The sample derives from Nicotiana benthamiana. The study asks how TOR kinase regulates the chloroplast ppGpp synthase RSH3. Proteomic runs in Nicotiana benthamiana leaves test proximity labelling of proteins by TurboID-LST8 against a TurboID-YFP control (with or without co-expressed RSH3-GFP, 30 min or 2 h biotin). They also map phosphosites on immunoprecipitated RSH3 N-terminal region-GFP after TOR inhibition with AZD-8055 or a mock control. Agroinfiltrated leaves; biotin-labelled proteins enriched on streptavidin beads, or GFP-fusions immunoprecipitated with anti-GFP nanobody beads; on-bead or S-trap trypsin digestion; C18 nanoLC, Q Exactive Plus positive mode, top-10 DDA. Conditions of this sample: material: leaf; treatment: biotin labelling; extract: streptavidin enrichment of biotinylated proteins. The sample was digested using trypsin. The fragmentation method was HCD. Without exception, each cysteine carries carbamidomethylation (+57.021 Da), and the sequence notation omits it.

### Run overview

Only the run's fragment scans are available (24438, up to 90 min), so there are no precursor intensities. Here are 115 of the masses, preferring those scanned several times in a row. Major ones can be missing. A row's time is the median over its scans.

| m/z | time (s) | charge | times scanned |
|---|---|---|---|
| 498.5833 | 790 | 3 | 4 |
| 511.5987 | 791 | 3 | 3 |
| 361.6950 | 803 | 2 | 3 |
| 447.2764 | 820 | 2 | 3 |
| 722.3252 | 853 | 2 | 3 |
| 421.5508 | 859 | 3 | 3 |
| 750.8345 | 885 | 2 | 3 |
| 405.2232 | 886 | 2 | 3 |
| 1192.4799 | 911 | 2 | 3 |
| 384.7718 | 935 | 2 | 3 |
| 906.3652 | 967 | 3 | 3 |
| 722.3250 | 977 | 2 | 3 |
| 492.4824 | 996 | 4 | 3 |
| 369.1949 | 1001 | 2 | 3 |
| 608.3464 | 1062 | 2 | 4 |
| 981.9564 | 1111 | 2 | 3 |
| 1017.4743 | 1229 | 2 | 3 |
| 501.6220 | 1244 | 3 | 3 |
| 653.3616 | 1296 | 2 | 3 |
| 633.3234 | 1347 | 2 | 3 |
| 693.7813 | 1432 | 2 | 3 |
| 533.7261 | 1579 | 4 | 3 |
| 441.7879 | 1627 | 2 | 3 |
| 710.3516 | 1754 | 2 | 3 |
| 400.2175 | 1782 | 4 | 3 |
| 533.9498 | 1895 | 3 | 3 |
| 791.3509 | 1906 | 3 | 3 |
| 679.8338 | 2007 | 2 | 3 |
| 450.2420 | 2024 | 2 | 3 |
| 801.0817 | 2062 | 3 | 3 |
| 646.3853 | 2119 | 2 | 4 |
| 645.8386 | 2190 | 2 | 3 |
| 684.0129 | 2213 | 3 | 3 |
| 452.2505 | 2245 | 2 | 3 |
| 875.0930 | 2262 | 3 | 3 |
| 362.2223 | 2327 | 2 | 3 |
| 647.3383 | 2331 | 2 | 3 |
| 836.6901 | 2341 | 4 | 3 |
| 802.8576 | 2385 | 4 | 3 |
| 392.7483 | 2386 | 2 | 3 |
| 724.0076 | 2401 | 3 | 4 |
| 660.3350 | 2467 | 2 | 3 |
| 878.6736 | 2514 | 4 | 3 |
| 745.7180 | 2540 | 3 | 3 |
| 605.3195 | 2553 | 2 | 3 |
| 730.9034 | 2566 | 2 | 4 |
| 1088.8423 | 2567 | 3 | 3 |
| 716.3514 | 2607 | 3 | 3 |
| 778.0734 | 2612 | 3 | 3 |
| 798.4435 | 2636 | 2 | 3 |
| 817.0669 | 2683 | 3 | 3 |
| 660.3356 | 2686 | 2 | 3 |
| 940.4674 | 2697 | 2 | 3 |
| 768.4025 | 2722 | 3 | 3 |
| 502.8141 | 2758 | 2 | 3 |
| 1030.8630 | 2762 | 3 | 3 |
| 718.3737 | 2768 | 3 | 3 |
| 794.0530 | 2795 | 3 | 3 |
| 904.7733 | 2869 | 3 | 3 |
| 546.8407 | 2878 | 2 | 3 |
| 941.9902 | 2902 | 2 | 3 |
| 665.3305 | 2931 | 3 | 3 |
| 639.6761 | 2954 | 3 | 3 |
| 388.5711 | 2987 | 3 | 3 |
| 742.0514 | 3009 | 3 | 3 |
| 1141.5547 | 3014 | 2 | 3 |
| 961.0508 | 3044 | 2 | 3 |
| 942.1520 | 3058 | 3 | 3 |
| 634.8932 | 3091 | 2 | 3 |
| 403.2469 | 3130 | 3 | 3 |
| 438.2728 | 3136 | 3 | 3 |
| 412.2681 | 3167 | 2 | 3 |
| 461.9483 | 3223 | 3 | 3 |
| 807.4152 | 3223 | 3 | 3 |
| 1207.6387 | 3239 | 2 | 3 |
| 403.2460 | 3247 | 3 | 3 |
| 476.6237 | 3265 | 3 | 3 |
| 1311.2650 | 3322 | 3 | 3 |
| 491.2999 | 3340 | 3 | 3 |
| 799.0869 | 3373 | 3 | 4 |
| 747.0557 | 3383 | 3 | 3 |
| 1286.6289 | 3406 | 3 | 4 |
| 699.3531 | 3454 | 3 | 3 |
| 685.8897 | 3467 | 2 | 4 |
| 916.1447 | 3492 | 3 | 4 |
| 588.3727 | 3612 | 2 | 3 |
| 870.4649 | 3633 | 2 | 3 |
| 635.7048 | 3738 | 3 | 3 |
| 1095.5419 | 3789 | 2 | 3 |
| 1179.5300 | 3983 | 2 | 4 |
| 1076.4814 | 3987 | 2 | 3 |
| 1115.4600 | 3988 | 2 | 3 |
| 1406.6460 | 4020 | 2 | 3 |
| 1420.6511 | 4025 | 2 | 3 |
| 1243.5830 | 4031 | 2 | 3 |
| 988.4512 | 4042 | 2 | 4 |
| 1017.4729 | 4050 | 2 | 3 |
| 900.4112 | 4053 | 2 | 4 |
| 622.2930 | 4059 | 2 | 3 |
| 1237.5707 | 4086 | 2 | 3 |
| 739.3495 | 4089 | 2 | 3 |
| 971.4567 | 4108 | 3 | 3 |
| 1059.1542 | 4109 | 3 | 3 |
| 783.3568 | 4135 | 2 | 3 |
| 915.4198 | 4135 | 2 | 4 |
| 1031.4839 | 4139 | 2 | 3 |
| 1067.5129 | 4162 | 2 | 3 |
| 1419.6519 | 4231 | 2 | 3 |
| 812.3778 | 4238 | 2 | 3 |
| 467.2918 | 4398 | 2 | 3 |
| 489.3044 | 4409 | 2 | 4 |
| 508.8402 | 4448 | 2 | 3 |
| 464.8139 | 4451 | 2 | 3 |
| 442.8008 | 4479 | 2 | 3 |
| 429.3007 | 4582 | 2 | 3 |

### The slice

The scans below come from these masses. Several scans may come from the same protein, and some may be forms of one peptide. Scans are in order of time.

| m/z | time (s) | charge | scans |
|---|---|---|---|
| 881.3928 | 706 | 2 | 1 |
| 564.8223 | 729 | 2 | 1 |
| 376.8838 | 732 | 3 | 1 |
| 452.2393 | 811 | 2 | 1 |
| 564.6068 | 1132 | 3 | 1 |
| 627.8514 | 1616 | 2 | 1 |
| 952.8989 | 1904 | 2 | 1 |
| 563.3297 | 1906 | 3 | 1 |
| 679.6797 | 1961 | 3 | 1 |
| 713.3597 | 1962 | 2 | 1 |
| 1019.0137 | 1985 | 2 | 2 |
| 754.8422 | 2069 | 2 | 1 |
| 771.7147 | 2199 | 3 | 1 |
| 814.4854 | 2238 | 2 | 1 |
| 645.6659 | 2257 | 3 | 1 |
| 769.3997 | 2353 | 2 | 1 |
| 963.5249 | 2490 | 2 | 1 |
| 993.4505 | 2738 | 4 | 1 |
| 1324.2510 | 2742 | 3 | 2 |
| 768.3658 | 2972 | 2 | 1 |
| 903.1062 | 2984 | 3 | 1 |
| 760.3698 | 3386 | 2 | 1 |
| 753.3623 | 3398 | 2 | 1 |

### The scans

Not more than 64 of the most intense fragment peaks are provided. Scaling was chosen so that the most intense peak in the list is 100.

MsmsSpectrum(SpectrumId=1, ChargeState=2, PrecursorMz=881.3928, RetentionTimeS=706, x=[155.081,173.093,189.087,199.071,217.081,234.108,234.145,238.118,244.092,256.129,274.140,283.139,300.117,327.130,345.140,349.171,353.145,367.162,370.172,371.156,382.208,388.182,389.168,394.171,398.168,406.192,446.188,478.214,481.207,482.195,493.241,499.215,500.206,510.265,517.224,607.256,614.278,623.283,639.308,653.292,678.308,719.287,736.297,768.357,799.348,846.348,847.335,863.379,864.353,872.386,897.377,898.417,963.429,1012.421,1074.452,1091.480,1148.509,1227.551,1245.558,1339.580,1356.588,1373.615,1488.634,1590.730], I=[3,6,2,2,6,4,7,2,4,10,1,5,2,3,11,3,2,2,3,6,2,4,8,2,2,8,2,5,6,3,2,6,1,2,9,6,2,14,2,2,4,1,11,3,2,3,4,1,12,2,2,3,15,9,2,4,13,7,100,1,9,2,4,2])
Call: unknown

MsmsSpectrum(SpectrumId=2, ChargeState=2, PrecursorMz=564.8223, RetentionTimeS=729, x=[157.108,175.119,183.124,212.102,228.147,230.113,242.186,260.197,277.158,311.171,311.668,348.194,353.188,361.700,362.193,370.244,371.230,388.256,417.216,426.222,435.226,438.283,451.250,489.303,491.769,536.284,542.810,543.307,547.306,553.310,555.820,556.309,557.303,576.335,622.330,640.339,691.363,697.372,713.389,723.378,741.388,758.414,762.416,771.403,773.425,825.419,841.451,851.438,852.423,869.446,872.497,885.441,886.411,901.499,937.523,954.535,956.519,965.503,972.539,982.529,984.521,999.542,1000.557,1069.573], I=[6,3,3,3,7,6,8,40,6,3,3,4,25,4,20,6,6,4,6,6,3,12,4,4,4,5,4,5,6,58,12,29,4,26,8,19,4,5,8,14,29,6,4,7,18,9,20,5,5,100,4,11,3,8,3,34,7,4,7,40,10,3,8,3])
Call: RAPIDSTQLK
Posterior probability: 0.99
From: Triose phosphate/phosphate translocator, chloroplastic (LOC104246205, A0A1U7YN51, Nicotiana sylvestris)
Matched peaks: 260.197 y2, 388.256 y3, 489.303 y4, 576.335 y5, 691.363 y6, 901.499 y8, 451.250 y8(2+), 972.539 y9, 228.147 b2, 438.283 b4, 553.310 b5, 277.158 b5(2+), 640.339 b6, 741.388 b7, 869.446 b8, 435.226 b8(2+), 982.529 b9, 491.769 b9(2+), 242.186 y2-H2O, 370.244 y3-H2O, 371.230 y3-NH3, 954.535 y9-H2O, 536.284 b5-NH3, 622.330 b6-H2O, 311.668 b6-H2O(2+), 723.378 b7-H2O, 362.193 b7-H2O(2+), 851.438 b8-H2O, 852.423 b8-NH3, 426.222 b8-H2O(2+), 965.503 b9-NH3, 713.389 a7, 841.451 a8, 555.820 p-H2O(2+), 556.309 p-NH3(2+), 212.102 int. TQ-H2O, 230.113 int. TQ

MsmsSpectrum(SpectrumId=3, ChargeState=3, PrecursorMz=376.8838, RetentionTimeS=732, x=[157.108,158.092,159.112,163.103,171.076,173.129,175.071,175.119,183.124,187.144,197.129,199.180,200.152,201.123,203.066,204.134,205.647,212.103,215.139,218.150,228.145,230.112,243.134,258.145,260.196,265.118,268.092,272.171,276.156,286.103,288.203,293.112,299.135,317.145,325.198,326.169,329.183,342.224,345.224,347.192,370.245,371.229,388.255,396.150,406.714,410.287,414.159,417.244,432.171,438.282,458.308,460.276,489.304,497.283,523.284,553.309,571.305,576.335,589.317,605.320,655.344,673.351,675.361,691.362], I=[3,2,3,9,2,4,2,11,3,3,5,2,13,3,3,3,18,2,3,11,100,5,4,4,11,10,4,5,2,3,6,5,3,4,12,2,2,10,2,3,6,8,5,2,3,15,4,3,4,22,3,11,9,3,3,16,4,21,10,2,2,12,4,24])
The same neutral mass as scan 2, at another charge and at about the same time. Recurring here: scan 2's b2, b4, b5, y2, y3, y4, y5 and y6.
Call: RAPIDSTQLK
Posterior probability: 0.99
From: Triose phosphate/phosphate translocator, chloroplastic (LOC104246205, A0A1U7YN51, Nicotiana sylvestris)
Matched peaks: 260.196 y2, 388.255 y3, 489.304 y4, 576.335 y5, 691.362 y6, 228.145 b2, 325.198 b3, 163.103 b3(2+), 438.282 b4, 553.309 b5, 370.245 y3-H2O, 371.229 y3-NH3, 673.351 y6-H2O, 200.152 a2, 410.287 a4, 175.071 int. DS-CO, 203.066 int. DS, 212.103 int. TQ-H2O, 230.112 int. TQ, 299.135 int. STQ-H2O, 317.145 int. STQ, 326.169 int. PID, 432.171 int. DSTQ

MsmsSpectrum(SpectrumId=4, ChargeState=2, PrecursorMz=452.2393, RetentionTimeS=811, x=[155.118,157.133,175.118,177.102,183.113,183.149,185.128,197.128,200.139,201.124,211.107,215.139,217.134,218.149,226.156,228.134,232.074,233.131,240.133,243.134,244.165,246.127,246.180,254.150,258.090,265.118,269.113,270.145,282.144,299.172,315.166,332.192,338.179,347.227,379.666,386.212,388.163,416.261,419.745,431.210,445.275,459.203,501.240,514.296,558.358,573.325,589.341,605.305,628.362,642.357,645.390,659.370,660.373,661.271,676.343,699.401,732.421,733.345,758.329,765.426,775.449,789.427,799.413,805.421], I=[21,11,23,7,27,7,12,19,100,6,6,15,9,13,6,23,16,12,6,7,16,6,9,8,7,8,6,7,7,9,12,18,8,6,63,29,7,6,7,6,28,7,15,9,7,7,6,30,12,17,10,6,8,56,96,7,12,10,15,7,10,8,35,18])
Call: NLACLNAK
Posterior probability: 0.99
From: Uncharacterized protein LOC104248856 (LOC104248856, A0A1U7YHB2, Nicotiana sylvestris)
Matched peaks: 218.149 y2, 332.192 y3, 445.275 y4, 605.305 y5, 676.343 y6, 789.427 y7, 228.134 b2, 299.172 b3, 459.203 b4, 201.124 y2-NH3, 315.166 y3-NH3, 211.107 b2-NH3, 282.144 b3-NH3, 200.139 a2, 388.163 int. CLN
Likely interfering peptide: FPCDGPGR [z=2] - 175.118 y1, 386.212 y4, 501.240 y5, 661.271 y6, 758.329 y7

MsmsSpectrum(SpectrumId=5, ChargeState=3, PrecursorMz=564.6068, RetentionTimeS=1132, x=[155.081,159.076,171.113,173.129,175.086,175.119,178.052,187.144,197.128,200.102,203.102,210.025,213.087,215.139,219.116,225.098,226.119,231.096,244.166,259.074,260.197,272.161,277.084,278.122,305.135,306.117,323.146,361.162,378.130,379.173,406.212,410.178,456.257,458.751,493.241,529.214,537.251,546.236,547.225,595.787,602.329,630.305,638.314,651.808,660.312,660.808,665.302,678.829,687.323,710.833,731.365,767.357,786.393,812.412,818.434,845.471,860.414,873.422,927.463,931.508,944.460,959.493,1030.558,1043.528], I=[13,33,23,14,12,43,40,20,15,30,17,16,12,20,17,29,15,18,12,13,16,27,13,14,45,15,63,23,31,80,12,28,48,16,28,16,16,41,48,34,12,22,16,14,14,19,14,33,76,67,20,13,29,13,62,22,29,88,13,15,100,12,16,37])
Call: TGITEM(ox)VASVGHSCVK
Posterior probability: 0.99
From: Uncharacterized protein LOC104248856 (LOC104248856, A0A1U7YHB2, Nicotiana sylvestris)
Matched peaks: 406.212 y3, 493.241 y4, 630.305 y5, 687.323 y6, 786.393 y7, 873.422 y8, 944.460 y9, 1043.528 y10, 595.787 y11(2+), 660.312 y12(2+), 710.833 y13(2+), 159.076 b2, 272.161 b3, 678.829 y13-CH4SO(2+), 244.166 a3, 378.130 int. TEM(ox), 660.808 y12(2+)+i

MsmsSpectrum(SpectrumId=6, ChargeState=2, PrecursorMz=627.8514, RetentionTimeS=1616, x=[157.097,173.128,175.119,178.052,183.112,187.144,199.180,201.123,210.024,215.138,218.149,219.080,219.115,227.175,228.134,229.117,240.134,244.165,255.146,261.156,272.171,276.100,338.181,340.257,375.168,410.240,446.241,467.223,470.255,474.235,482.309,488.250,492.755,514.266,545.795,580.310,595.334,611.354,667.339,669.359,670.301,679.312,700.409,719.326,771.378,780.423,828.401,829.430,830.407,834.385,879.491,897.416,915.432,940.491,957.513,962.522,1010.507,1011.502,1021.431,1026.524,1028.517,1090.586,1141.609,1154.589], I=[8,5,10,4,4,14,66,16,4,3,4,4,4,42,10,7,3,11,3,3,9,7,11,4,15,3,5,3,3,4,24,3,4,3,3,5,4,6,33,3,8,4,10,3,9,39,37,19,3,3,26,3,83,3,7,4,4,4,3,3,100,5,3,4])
Call: LILSGCEPLPR
Posterior probability: 0.90
From: Uncharacterized protein LOC104248856 (LOC104248856, A0A1U7YHB2, Nicotiana sylvestris)
Matched peaks: 175.119 y1, 272.171 y2, 482.309 y4, 611.354 y5, 771.378 y6, 828.401 y7, 915.432 y8, 1028.517 y9, 1141.609 y10, 227.175 b2, 340.257 b3, 255.146 y2-NH3, 897.416 y8-H2O, 1010.507 y9-H2O, 199.180 a2, 173.128 int. LS-CO, 183.112 int. LS-H2O, 201.123 int. LS, 1011.502 y9-H2O+i

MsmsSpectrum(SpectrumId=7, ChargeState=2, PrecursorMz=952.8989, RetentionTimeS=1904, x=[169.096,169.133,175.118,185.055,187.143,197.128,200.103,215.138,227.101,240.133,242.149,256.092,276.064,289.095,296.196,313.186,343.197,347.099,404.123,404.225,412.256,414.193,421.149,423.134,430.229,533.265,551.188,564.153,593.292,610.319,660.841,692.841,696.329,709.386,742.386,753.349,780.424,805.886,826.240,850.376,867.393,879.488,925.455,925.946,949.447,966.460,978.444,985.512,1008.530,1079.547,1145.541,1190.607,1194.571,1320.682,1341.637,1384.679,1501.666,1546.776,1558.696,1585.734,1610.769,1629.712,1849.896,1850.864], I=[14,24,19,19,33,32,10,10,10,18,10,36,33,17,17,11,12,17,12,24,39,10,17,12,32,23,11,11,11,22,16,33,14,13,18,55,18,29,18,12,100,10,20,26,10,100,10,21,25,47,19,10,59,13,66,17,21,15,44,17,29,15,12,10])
Call: DCAGCFDIVNGYETQR
Posterior probability: 0.99
From: Uncharacterized protein LOC104248856 (LOC104248856, A0A1U7YHB2, Nicotiana sylvestris)
Matched peaks: 175.118 y1, 404.225 y3, 533.265 y4, 696.329 y5, 753.349 y6, 867.393 y7, 966.460 y8, 1079.547 y9, 1194.571 y10, 1341.637 y11, 1501.666 y12, 1558.696 y13, 1629.712 y14, 276.064 b2, 347.099 b3, 404.123 b4, 564.153 b5, 826.240 b7, 289.095 int. CAG, 423.134 int. CFD

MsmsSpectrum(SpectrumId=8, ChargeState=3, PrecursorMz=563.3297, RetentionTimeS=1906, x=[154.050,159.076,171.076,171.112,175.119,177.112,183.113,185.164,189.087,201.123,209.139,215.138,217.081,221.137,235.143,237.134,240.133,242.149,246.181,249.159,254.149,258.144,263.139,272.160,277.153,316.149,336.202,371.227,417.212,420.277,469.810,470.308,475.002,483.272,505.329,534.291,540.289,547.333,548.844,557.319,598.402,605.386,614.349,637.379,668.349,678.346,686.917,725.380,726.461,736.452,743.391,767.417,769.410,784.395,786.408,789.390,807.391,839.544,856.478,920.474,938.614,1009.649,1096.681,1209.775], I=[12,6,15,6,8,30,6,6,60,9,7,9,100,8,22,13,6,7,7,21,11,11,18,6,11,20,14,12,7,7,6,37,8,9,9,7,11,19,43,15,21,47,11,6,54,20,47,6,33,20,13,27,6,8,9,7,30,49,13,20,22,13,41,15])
Call: SEVYLSAVLQKPVRV
Posterior probability: 0.99
From: Uncharacterized protein LOC104248856 (LOC104248856, A0A1U7YHB2, Nicotiana sylvestris)
Matched peaks: 470.308 y4, 598.402 y5, 726.461 y6, 839.544 y7, 420.277 y7(2+), 938.614 y8, 469.810 y8(2+), 1009.649 y9, 505.329 y9(2+), 1096.681 y10, 548.844 y10(2+), 1209.775 y11, 605.386 y11(2+), 686.917 y12(2+), 736.452 y13(2+), 217.081 b2, 316.149 b3, 189.087 a2, 557.319 p-H2O(3+), 159.076 int. SA, 171.112 int. AV, 183.113 int. LS-H2O, 201.123 int. LS, 235.143 int. VY-CO, 240.133 int. SAV-H2O, 242.149 int. LQ, 249.159 int. YL-CO, 254.149 int. LSA-H2O, 258.144 int. SAV, 263.139 int. VY, 272.160 int. LSA, 277.153 int. YL, 371.227 int. LSAV

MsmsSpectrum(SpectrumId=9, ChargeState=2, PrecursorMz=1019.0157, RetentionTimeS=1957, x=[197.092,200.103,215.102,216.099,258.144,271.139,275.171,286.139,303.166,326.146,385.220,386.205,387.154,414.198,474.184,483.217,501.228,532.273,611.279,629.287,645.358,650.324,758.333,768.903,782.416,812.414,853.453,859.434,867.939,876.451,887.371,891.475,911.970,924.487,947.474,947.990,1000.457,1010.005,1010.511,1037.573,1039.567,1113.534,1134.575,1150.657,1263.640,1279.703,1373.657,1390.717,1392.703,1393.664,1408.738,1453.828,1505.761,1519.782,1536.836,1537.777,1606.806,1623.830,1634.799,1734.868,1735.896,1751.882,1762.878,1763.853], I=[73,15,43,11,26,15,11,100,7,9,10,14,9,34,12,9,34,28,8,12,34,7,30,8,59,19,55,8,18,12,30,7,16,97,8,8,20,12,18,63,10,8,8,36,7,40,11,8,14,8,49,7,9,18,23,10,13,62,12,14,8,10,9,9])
Call: (ac)-TAAQSQEELLAAHLEQQK
Posterior probability: 0.99
From: Nascent polypeptide-associated complex subunit alpha-like protein (LOC104249460, A0A1U7YQF1, Nicotiana sylvestris)
Matched peaks: 275.171 y2, 532.273 y4, 645.358 y5, 782.416 y6, 853.453 y7, 924.487 y8, 1037.573 y9, 1150.657 y10, 1279.703 y11, 1408.738 y12, 768.903 y13(2+), 1623.830 y14, 812.414 y14(2+), 1751.882 y15, 876.451 y15(2+), 911.970 y16(2+), 947.474 y17(2+), 215.102 b2, 286.139 b3, 414.198 b4, 501.228 b5, 629.287 b6, 758.333 b7, 887.371 b8, 1000.457 b9, 1113.534 b10, 1505.761 b14, 1634.799 b15, 1762.878 b16, 385.220 y3-H2O, 386.205 y3-NH3, 1390.717 y12-H2O, 1519.782 y13-NH3, 1606.806 y14-NH3, 1734.868 y15-NH3, 867.939 y15-NH3(2+), 197.092 b2-H2O, 483.217 b5-H2O, 611.279 b6-H2O, 258.144 a3, 1010.005 p-H2O(2+), 1010.511 p-NH3(2+), 200.103 int. AQ, 216.099 int. QS, 271.139 int. AAQ, 387.154 int. QEE, 474.184 int. SQEE

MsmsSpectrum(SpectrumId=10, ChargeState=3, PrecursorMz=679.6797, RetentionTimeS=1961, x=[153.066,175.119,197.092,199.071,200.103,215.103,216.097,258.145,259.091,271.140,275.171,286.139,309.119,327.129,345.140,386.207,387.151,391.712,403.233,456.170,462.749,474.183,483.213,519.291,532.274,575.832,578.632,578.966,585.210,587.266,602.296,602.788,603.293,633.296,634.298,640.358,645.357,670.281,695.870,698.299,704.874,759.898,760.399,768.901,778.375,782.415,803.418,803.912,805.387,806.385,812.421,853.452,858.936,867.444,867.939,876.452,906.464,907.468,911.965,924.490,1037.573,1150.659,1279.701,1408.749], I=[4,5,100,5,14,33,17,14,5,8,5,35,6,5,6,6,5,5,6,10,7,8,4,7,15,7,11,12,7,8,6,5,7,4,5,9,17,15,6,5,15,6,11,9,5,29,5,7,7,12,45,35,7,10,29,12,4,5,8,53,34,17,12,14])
Same neutral mass as scan 9, at another charge and at about the same time. The peaks in common include that scan's y9, y10, y11, y12, y13(2+), y14(2+), y15(2+) and y16(2+).
Call: (ac)-TAAQSQEELLAAHLEQQK
Posterior probability: 0.99
From: Nascent polypeptide-associated complex subunit alpha-like protein (LOC104249460, A0A1U7YQF1, Nicotiana sylvestris)
Matched peaks: 275.171 y2, 403.233 y3, 532.274 y4, 645.357 y5, 782.415 y6, 391.712 y6(2+), 853.452 y7, 924.490 y8, 462.749 y8(2+), 1037.573 y9, 519.291 y9(2+), 1150.659 y10, 575.832 y10(2+), 1279.701 y11, 640.358 y11(2+), 1408.749 y12, 704.874 y12(2+), 768.901 y13(2+), 812.421 y14(2+), 876.452 y15(2+), 911.965 y16(2+), 215.103 b2, 286.139 b3, 386.207 y3-NH3, 907.468 y8-NH3, 695.870 y12-H2O(2+), 759.898 y13-H2O(2+), 760.399 y13-NH3(2+), 803.418 y14-H2O(2+), 803.912 y14-NH3(2+), 867.444 y15-H2O(2+), 867.939 y15-NH3(2+), 197.092 b2-H2O, 258.145 a3, 200.103 int. AQ, 216.097 int. QS, 259.091 int. EE, 271.140 int. AAQ, 327.129 int. SQE-H2O, 345.140 int. SQE, 387.151 int. QEE, 474.183 int. SQEE

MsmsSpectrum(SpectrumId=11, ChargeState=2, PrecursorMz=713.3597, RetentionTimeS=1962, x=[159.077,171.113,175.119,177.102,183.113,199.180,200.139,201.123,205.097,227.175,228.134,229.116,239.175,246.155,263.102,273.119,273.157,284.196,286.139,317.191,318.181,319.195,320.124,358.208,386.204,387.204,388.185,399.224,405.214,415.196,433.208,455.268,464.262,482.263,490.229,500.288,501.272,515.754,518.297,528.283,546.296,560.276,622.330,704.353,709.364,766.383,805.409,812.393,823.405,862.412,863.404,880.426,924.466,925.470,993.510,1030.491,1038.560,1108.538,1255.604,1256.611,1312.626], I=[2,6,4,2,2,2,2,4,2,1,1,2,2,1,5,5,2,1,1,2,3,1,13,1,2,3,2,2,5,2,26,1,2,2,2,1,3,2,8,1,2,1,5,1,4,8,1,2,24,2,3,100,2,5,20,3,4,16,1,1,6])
Call: IGFDIGGGSGTFAAR
Posterior probability: 0.99
From: Uncharacterized protein LOC104248856 (LOC104248856, A0A1U7YHB2, Nicotiana sylvestris)
Matched peaks: 175.119 y1, 246.155 y2, 317.191 y3, 464.262 y4, 622.330 y6, 709.364 y7, 766.383 y8, 823.405 y9, 880.426 y10, 993.510 y11, 1108.538 y12, 1255.604 y13, 1312.626 y14, 171.113 b2, 318.181 b3, 433.208 b4, 546.296 b5, 862.412 y10-H2O, 863.404 y10-NH3, 415.196 b4-H2O, 528.283 b5-H2O, 405.214 a4, 518.297 a5, 704.353 p-H2O(2+), 159.077 int. GT, 177.102 int. GF-CO, 201.123 int. DI-CO, 205.097 int. GF, 228.134 int. IGG, 229.116 int. DI, 263.102 int. FD, 286.139 int. DIG, 320.124 int. GFD, 1256.611 y13+i

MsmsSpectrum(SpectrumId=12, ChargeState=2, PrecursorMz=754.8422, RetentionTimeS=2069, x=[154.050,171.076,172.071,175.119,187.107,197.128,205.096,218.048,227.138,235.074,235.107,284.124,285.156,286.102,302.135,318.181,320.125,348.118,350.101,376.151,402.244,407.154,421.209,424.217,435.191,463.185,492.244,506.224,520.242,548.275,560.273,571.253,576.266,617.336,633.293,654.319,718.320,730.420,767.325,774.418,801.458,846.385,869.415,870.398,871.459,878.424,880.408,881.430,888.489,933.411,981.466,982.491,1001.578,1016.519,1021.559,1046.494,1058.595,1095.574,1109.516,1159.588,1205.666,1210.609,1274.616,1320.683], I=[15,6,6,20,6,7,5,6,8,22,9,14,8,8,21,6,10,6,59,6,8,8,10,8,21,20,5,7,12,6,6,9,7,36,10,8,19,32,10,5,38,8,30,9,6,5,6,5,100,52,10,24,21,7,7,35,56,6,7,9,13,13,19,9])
Call: SM(ox)DLLSQFM(ox)NYK
Posterior probability: 0.99
From: Uncharacterized protein LOC104248856 (LOC104248856, A0A1U7YHB2, Nicotiana sylvestris)
Matched peaks: 424.217 y3, 571.253 y4, 718.320 y5, 846.385 y6, 933.411 y7, 1046.494 y8, 1159.588 y9, 1274.616 y10, 235.074 b2, 350.101 b3, 463.185 b4, 576.266 b5, 654.319 y5-CH4SO, 869.415 y7-CH4SO, 982.491 y8-CH4SO, 1095.574 y9-CH4SO, 1210.609 y10-CH4SO, 171.076 b2-CH4SO, 286.102 b3-CH4SO, 435.191 a4, 548.275 a5, 376.151 int. M(ox)DL
Likely interfering peptide: VSDFGLSALSQQVR [z=2] - 175.119 y1, 187.107 b2, 302.135 b3, 402.244 y3, 506.224 b5, 617.336 y5, 730.420 y6, 801.458 y7, 888.489 y8, 1001.578 y9, 1058.595 y10, 1205.666 y11, 1320.683 y12

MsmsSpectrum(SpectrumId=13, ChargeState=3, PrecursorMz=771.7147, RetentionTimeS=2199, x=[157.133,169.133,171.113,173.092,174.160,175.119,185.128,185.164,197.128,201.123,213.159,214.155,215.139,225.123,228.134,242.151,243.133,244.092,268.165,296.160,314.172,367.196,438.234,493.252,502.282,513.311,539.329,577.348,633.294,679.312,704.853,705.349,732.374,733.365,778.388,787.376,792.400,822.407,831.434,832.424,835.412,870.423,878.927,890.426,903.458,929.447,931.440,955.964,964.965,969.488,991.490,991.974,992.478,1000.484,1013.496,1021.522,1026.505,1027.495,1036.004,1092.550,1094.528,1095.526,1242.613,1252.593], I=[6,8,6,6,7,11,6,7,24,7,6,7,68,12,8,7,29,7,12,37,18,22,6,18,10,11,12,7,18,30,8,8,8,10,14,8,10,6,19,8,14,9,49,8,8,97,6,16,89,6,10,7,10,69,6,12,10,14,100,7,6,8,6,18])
Call: ELAAATSNFRPESFIGEGGFGR
Posterior probability: 0.99
From: non-specific serine/threonine protein kinase (LOC104215202, A0A1U7VA65, Nicotiana sylvestris)
Matched peaks: 175.119 y1, 493.252 y5, 679.312 y7, 792.400 y8, 1026.505 y10, 1252.593 y12, 704.853 y13(2+), 778.388 y14(2+), 835.412 y15(2+), 878.927 y16(2+), 929.447 y17(2+), 964.965 y18(2+), 1000.484 y19(2+), 1036.004 y20(2+), 1092.550 y21(2+), 243.133 b2, 314.172 b3, 955.964 y18-H2O(2+), 991.490 y19-H2O(2+), 991.974 y19-NH3(2+), 1027.495 y20-NH3(2+), 225.123 b2-H2O, 296.160 b3-H2O, 367.196 b4-H2O, 438.234 b5-H2O, 215.139 a2, 157.133 int. LA-CO, 171.113 int. IG, 173.092 int. AT, 185.128 int. LA, 244.092 int. GEG, 705.349 y13(2+)+i, 992.478 y19-NH3(2+)+i

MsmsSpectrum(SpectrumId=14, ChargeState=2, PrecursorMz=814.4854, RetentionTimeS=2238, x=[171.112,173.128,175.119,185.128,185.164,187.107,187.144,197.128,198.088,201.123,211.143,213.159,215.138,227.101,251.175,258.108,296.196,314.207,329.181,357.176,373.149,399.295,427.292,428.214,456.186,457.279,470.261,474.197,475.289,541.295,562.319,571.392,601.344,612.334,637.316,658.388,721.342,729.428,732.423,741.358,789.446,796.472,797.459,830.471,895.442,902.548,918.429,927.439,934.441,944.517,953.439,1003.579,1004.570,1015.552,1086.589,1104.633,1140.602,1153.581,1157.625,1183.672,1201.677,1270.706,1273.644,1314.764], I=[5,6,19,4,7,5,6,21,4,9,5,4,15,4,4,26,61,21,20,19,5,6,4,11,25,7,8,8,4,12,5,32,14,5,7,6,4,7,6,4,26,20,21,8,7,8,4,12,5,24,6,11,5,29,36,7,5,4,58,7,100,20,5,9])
Call: ITVLPTTIGGLSSLQK
Posterior probability: 0.99
From: Plant intracellular Ras-group-related LRR protein 4-like (LOC104233137, A0A1U7WXW2, Nicotiana sylvestris)
Matched peaks: 475.289 y4, 562.319 y5, 732.423 y7, 789.446 y8, 1003.579 y10, 1104.633 y11, 1201.677 y12, 601.344 y12(2+), 1314.764 y13, 215.138 b2, 314.207 b3, 427.292 b4, 457.279 y4-H2O, 1183.672 y12-H2O, 197.128 b2-H2O, 296.196 b3-H2O, 187.144 a2, 399.295 a4, 329.181 int. SLQ
Likely interfering peptide: AADVIAAANTAAEVALR [z=2] - 175.119 y1, 258.108 b3, 357.176 b4, 470.261 b5, 541.295 b6, 612.334 b7, 658.388 y6, 729.428 y7, 830.471 y8, 944.517 y9, 1015.552 y10, 1086.589 y11, 1157.625 y12, 1270.706 y13

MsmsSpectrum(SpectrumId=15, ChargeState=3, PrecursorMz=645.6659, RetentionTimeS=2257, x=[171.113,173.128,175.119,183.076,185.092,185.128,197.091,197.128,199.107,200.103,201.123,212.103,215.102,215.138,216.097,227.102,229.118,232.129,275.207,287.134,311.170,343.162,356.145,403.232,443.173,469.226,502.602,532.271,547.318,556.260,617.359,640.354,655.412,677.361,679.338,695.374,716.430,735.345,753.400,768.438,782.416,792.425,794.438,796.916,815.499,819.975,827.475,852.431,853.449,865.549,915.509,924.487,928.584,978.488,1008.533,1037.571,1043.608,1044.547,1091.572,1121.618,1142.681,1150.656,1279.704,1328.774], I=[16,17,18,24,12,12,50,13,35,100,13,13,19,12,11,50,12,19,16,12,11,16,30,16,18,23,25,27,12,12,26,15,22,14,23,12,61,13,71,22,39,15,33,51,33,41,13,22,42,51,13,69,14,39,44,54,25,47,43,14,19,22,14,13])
Call: (ac)-TAQSPEEILAAHLEQQK
Posterior probability: 0.99
From: a variant or close relative of Nascent polypeptide-associated complex subunit alpha-like protein (LOC104249460, A0A1U7YQF1, Nicotiana sylvestris)
Matched peaks: 403.232 y3, 532.271 y4, 782.416 y6, 853.449 y7, 924.487 y8, 1037.571 y9, 1150.656 y10, 1279.704 y11, 640.354 y11(2+), 753.400 y13(2+), 796.916 y14(2+), 215.102 b2, 343.162 b3, 852.431 y15-NH3(2+), 197.091 b2-H2O, 287.134 int. AQS, 356.145 int. PEE, 443.173 int. SPEE, 469.226 int. PEEI
Likely interfering peptide: VPTPNVSVVDLVVNVEKK [z=3] - 197.128 b2, 275.207 y2, 617.359 y5, 695.374 b7, 716.430 y6, 794.438 b8, 815.499 y7, 928.584 y8, 1008.533 b10, 1043.608 y9, 1121.618 b11, 1142.681 y10, 1328.774 y12

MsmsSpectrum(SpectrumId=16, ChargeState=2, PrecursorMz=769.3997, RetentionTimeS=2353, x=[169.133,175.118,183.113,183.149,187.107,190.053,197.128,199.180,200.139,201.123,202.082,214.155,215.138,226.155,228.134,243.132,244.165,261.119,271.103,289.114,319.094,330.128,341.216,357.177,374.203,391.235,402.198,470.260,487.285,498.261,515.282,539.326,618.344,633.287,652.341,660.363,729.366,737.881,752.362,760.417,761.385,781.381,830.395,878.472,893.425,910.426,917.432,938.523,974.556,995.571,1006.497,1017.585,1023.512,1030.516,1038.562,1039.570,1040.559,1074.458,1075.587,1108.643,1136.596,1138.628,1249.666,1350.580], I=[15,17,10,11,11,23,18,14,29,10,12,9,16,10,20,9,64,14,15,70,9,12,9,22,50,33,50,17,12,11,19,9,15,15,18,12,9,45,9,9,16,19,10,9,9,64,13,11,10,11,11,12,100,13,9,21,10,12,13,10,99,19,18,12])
Call: SSNILLEENFFPK
Posterior probability: 0.99
From: non-specific serine/threonine protein kinase (LOC104215202, A0A1U7VA65, Nicotiana sylvestris)
Matched peaks: 244.165 y2, 391.235 y3, 652.341 y5, 781.381 y6, 910.426 y7, 1023.512 y8, 1136.596 y9, 1249.666 y10, 289.114 b3, 402.198 b4, 515.282 b5, 226.155 y2-H2O, 374.203 y3-NH3, 1006.497 y8-NH3, 271.103 b3-H2O, 498.261 b5-NH3, 261.119 a3, 487.285 a5, 200.139 int. NI-CO, 202.082 int. SN, 215.138 int. LE-CO, 228.134 int. NI, 243.132 int. LE, 341.216 int. NIL

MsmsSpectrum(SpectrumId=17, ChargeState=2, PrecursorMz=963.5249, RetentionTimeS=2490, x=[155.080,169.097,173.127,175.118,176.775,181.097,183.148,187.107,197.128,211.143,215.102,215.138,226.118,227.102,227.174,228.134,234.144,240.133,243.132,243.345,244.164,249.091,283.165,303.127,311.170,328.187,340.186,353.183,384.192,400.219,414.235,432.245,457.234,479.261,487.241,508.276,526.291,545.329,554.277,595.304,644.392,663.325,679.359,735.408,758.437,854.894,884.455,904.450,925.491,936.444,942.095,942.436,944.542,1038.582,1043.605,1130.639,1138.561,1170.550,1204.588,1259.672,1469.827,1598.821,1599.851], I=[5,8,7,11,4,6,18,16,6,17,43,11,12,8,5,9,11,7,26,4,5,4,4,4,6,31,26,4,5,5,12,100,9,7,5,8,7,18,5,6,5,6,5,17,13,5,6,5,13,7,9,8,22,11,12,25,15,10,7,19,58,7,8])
Call: DVIEPLESVSVNVIPTSK
Posterior probability: 0.99
From: PsbP-like protein 1, chloroplastic (LOC104249728, A0A1U7YZF3, Nicotiana sylvestris)
Matched peaks: 234.144 y2, 432.245 y4, 545.329 y5, 644.392 y6, 758.437 y7, 944.542 y9, 1043.605 y10, 1130.639 y11, 1259.672 y12, 1469.827 y14, 735.408 y14(2+), 215.102 b2, 328.187 b3, 457.234 b4, 554.277 b5, 414.235 y4-H2O, 187.107 a2, 183.148 int. PL-CO, 211.143 int. PL, 215.138 int. IE-CO, 227.102 int. EP, 243.132 int. IE, 340.186 int. IEP, 400.219 int. VSVN

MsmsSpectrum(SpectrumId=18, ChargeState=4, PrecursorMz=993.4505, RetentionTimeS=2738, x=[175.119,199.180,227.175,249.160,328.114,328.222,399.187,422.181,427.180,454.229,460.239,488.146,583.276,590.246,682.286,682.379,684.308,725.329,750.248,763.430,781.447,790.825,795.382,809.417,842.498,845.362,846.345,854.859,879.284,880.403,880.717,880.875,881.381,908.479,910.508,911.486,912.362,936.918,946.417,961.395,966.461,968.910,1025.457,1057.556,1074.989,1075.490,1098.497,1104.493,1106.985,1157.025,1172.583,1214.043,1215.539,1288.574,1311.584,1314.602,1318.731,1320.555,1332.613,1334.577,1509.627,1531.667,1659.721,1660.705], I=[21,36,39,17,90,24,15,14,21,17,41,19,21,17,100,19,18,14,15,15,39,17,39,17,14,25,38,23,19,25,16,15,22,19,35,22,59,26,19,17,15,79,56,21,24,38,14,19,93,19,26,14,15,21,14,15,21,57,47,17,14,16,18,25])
Call: LITPEGAVEFDCPDDVYILDQAEEM(ox)GHDLPYSCR
Posterior probability: 0.90
From: Ferredoxin (P83526, Nicotiana tabacum)
Matched peaks: 175.119 y1, 422.181 y3, 682.286 y5, 795.382 y6, 1104.493 y9, 1509.627 y12, 790.825 y13(2+), 854.859 y14(2+), 912.362 y15(2+), 968.910 y16(2+), 1025.457 y17(2+), 1106.985 y18(2+), 1214.043 y20(2+), 227.175 b2, 328.222 b3, 682.379 b7, 781.447 b8, 1057.556 b10, 1172.583 b11, 1332.613 b12, 1659.721 b15, 846.345 y14-NH3(2+), 936.918 y16-CH4SO(2+), 1074.989 y18-CH4SO(2+), 763.430 b8-H2O, 1314.602 b12-H2O, 199.180 a2, 328.114 int. PDD, 427.180 int. PDDV, 454.229 int. PEGAV, 488.146 int. DCPD, 583.276 int. PEGAVE, 590.246 int. PDDVY, 1075.490 y18-CH4SO(2+)+i

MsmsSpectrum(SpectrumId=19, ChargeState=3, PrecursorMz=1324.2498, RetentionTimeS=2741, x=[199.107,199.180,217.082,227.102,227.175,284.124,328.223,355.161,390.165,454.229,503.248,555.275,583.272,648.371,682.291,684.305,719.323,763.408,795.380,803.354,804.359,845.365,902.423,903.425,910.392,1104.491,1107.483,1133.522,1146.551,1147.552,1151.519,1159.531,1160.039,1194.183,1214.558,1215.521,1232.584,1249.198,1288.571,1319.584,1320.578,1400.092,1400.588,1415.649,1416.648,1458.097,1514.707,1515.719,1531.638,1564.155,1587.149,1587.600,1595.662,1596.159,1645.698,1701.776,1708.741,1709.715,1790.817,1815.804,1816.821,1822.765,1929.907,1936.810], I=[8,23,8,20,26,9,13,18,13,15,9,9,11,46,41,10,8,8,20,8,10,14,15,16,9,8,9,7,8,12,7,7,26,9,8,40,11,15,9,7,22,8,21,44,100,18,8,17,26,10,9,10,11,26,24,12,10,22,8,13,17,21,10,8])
Same neutral mass as scan 18, in a different charge state and at about the same time. Shared peaks include scan 18's b2, b3, y5, y6 and y9.
Call: LITPEGAVEFDCPDDVYILDQAEEM(ox)GHDLPYSCR
Posterior probability: 0.90
From: Ferredoxin (P83526, Nicotiana tabacum)
Matched peaks: 682.291 y5, 795.380 y6, 910.392 y7, 1104.491 y9, 1936.810 y16, 1400.092 y23(2+), 1595.662 y26(2+), 227.175 b2, 328.223 b3, 284.124 y4-H2O(2+), 1587.149 y26-NH3(2+), 199.180 a2, 1400.588 y23(2+)+i, 1596.159 y26(2+)+i
Likely interfering peptide: SEIPEYLNGEVPGDYGYDPFGLSK [z=2] - 217.082 b2, 648.371 y6, 719.323 b6, 1146.551 y10, 1415.649 y13, 1514.707 y14

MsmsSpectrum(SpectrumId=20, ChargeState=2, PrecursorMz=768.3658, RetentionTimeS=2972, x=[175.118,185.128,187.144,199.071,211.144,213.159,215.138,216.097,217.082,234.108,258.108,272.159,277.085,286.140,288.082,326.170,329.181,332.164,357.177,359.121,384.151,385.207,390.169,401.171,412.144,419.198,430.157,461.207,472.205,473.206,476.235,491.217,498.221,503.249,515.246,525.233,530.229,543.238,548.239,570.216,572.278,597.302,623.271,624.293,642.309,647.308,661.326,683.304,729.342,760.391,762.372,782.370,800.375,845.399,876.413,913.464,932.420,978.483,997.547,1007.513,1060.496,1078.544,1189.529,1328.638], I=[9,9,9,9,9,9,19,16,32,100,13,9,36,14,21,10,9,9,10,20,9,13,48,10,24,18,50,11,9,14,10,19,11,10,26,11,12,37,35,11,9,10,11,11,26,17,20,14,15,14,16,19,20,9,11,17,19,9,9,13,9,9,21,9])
Call: AADGDIVSAIM(ox)ELTN
Posterior probability: 0.99
From: Nascent polypeptide-associated complex subunit alpha-like protein (LOC104249460, A0A1U7YQF1, Nicotiana sylvestris)
Matched peaks: 234.108 y2, 476.235 y4, 623.271 y5, 258.108 b3, 430.157 b5, 543.238 b6, 642.309 b7, 729.342 b8, 800.375 b9, 913.464 b10, 1060.496 b11, 216.097 y2-H2O, 217.082 y2-NH3, 329.181 y3-H2O, 876.413 y8-H2O, 412.144 b5-H2O, 525.233 b6-H2O, 624.293 b7-H2O, 782.370 b9-H2O, 515.246 a6, 185.128 int. AI, 187.144 int. LT-CO, 213.159 int. IV, 215.138 int. LT, 272.159 int. SAI, 277.085 int. M(ox)E, 286.140 int. GDI, 288.082 int. DGD, 332.164 int. AIM(ox), 359.121 int. ADGD, 385.207 int. GDIV, 390.169 int. IM(ox)E, 419.198 int. SAIM(ox), 461.207 int. AIM(ox)E, 491.217 int. M(ox)ELT, 503.249 int. IM(ox)EL

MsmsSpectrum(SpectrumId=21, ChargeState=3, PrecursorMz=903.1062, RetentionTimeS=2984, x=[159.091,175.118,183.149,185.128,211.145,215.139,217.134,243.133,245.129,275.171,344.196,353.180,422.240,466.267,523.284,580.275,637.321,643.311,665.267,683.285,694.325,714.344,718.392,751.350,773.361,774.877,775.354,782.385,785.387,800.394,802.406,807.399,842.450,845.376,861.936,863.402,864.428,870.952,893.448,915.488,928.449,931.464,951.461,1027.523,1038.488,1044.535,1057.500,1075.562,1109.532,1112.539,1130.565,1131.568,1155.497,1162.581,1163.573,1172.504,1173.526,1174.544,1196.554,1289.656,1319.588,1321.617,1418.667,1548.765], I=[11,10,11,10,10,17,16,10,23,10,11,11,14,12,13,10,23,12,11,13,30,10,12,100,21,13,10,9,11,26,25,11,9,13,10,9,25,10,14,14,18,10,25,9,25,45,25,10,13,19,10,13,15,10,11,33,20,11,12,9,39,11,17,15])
Call: LGFVENAAIEPFVFDEQYNTFQK as its M+1 isotope
Posterior probability: 0.99
From: Pre-mRNA-processing factor 17 (LOC104237457, A0A1U7XSP7, Nicotiana sylvestris)
Matched peaks: 275.171 y2, 422.240 y3, 523.284 y4, 637.321 y5, 800.394 y6, 928.449 y7, 1057.500 y8, 1172.504 y9, 1319.588 y10, 1418.667 y11, 802.406 b8, 915.488 b9, 1044.535 b10, 782.385 y6-H2O, 1155.497 y9-NH3, 643.311 b6-NH3, 714.344 b7-NH3, 785.387 b8-NH3, 1027.523 b10-NH3, 344.196 int. PFV

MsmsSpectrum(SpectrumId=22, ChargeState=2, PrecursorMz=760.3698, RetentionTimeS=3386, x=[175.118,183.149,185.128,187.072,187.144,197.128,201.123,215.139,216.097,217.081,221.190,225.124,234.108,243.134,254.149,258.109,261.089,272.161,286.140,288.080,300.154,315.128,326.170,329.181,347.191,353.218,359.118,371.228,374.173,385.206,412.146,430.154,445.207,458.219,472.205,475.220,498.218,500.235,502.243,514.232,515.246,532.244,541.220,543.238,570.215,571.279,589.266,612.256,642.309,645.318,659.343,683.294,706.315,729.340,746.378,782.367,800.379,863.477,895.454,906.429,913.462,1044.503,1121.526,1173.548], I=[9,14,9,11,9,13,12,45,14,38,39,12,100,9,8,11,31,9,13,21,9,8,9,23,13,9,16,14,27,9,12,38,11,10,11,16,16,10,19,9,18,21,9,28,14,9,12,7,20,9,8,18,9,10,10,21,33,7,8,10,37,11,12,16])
Compared with scan 20, this peptide measures about 15.99 Da lighter. The peaks in common include scan 20's b3, b5, b6, b7, b8, b9, b10 and y2. Shifted by that mass: scan 20's b11 to 1044.503.
Call: AADGDIVSAIMELTN
Posterior probability: 0.99
From: Nascent polypeptide-associated complex subunit alpha-like protein (LOC104249460, A0A1U7YQF1, Nicotiana sylvestris)
Matched peaks: 234.108 y2, 347.191 y3, 258.109 b3, 315.128 b4, 430.154 b5, 543.238 b6, 642.309 b7, 729.340 b8, 800.379 b9, 913.462 b10, 1044.503 b11, 1173.548 b12, 216.097 y2-H2O, 217.081 y2-NH3, 329.181 y3-H2O, 458.219 y4-H2O, 589.266 y5-H2O, 412.146 b5-H2O, 782.367 b9-H2O, 895.454 b10-H2O, 515.246 a6, 185.128 int. AI, 187.072 int. AD, 187.144 int. LT-CO, 197.128 int. LT-H2O, 215.139 int. LT, 225.124 int. EL-H2O, 243.134 int. EL, 254.149 int. SAI-H2O, 261.089 int. ME, 272.161 int. SAI, 286.140 int. GDI, 288.080 int. DGD, 359.118 int. ADGD, 371.228 int. IVSA, 374.173 int. IME, 385.206 int. GDIV, 475.220 int. MELT

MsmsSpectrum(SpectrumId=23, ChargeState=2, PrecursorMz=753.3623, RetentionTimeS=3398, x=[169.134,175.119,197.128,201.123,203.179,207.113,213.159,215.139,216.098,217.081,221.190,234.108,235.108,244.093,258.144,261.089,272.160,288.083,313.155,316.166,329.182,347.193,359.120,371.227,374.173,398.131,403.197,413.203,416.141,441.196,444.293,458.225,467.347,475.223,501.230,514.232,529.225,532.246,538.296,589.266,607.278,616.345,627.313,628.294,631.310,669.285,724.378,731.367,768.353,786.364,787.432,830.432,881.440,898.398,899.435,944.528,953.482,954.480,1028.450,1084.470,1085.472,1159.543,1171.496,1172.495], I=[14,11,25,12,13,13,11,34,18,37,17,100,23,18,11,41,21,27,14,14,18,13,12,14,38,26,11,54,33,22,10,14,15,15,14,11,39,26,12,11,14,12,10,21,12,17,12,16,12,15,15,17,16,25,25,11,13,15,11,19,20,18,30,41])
Call: GADGDIVSAIMELTN
Posterior probability: 0.99
From: a variant or close relative of Nascent polypeptide-associated complex subunit alpha-like protein (LOC104249460, A0A1U7YQF1, Nicotiana sylvestris)
Matched peaks: 234.108 y2, 347.193 y3, 607.278 y5, 244.093 b3, 416.141 b5, 529.225 b6, 628.294 b7, 786.364 b9, 217.081 y2-NH3, 329.182 y3-H2O, 458.225 y4-H2O, 589.266 y5-H2O, 398.131 b5-H2O, 768.353 b9-H2O, 881.440 b10-H2O, 216.098 a3, 501.230 a6, 258.144 int. VSA, 272.160 int. SAI, 288.083 int. DGD, 359.120 int. ADGD, 371.227 int. IVSA, 374.173 int. IME, 475.223 int. MELT

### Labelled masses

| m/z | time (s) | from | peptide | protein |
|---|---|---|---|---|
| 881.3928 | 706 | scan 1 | no label | - |
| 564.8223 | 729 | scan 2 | RAPIDSTQLK | Triose phosphate/phosphate translocator, chloroplastic (A0A1U7YN51) |
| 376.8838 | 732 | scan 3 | RAPIDSTQLK | Triose phosphate/phosphate translocator, chloroplastic (A0A1U7YN51) |
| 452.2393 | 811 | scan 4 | NLACLNAK | Uncharacterized protein LOC104248856 (A0A1U7YHB2) |
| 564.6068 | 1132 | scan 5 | TGITEM(ox)VASVGHSCVK | Uncharacterized protein LOC104248856 (A0A1U7YHB2) |
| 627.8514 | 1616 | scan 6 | LILSGCEPLPR | Uncharacterized protein LOC104248856 (A0A1U7YHB2) |
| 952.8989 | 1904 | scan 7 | DCAGCFDIVNGYETQR | Uncharacterized protein LOC104248856 (A0A1U7YHB2) |
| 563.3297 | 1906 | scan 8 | SEVYLSAVLQKPVRV | Uncharacterized protein LOC104248856 (A0A1U7YHB2) |
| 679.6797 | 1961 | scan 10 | (ac)-TAAQSQEELLAAHLEQQK | Nascent polypeptide-associated complex subunit alpha-like protein (A0A1U7YQF1) |
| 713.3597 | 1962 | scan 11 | IGFDIGGGSGTFAAR | Uncharacterized protein LOC104248856 (A0A1U7YHB2) |
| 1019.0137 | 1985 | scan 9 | (ac)-TAAQSQEELLAAHLEQQK | Nascent polypeptide-associated complex subunit alpha-like protein (A0A1U7YQF1) |
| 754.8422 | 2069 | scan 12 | SM(ox)DLLSQFM(ox)NYK | Uncharacterized protein LOC104248856 (A0A1U7YHB2) |
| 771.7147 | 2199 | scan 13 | ELAAATSNFRPESFIGEGGFGR | non-specific serine/threonine protein kinase (A0A1U7VA65) |
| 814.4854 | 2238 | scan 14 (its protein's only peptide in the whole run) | ITVLPTTIGGLSSLQK | Plant intracellular Ras-group-related LRR protein 4-like (A0A1U7WXW2) (rests on one peptide) |
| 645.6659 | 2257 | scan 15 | (ac)-TAQSPEEILAAHLEQQK | a variant or close relative of Nascent polypeptide-associated complex subunit alpha-like protein (A0A1U7YQF1) |
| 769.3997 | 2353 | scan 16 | SSNILLEENFFPK | non-specific serine/threonine protein kinase (A0A1U7VA65) |
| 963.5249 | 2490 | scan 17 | DVIEPLESVSVNVIPTSK | PsbP-like protein 1, chloroplastic (A0A1U7YZF3) |
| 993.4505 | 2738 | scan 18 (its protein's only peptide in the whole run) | LITPEGAVEFDCPDDVYILDQAEEM(ox)GHDLPYSCR | Ferredoxin (P83526) (rests on one peptide) |
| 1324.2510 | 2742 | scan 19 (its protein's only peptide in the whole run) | LITPEGAVEFDCPDDVYILDQAEEM(ox)GHDLPYSCR | Ferredoxin (P83526) (rests on one peptide) |
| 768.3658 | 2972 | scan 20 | AADGDIVSAIM(ox)ELTN | Nascent polypeptide-associated complex subunit alpha-like protein (A0A1U7YQF1) |
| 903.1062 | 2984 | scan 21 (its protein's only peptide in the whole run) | LGFVENAAIEPFVFDEQYNTFQK as its M+1 isotope | Pre-mRNA-processing factor 17 (A0A1U7XSP7) (rests on one peptide) |
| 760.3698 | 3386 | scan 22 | AADGDIVSAIMELTN | Nascent polypeptide-associated complex subunit alpha-like protein (A0A1U7YQF1) |
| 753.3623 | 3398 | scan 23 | GADGDIVSAIMELTN | a variant or close relative of Nascent polypeptide-associated complex subunit alpha-like protein (A0A1U7YQF1) |

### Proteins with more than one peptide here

- Scans 4, 5, 6, 7, 8, 11 and 12: 7 peptides of Uncharacterized protein LOC104248856 (LOC104248856, A0A1U7YHB2, Nicotiana sylvestris). These scans cover residues 127-154, 169-179, 217-224, 229-244, 269-283 and 406-420 of its 420 residues.
- Scans 9, 10, 15, 20, 22 and 23: 4 peptides of Nascent polypeptide-associated complex subunit alpha-like protein (LOC104249460, A0A1U7YQF1, Nicotiana sylvestris) or of its close relatives.
- Scans 13 and 16: 2 peptides of non-specific serine/threonine protein kinase (LOC104215202, A0A1U7VA65, Nicotiana sylvestris). These scans cover residues 78-99 and 215-227 of its 451 residues.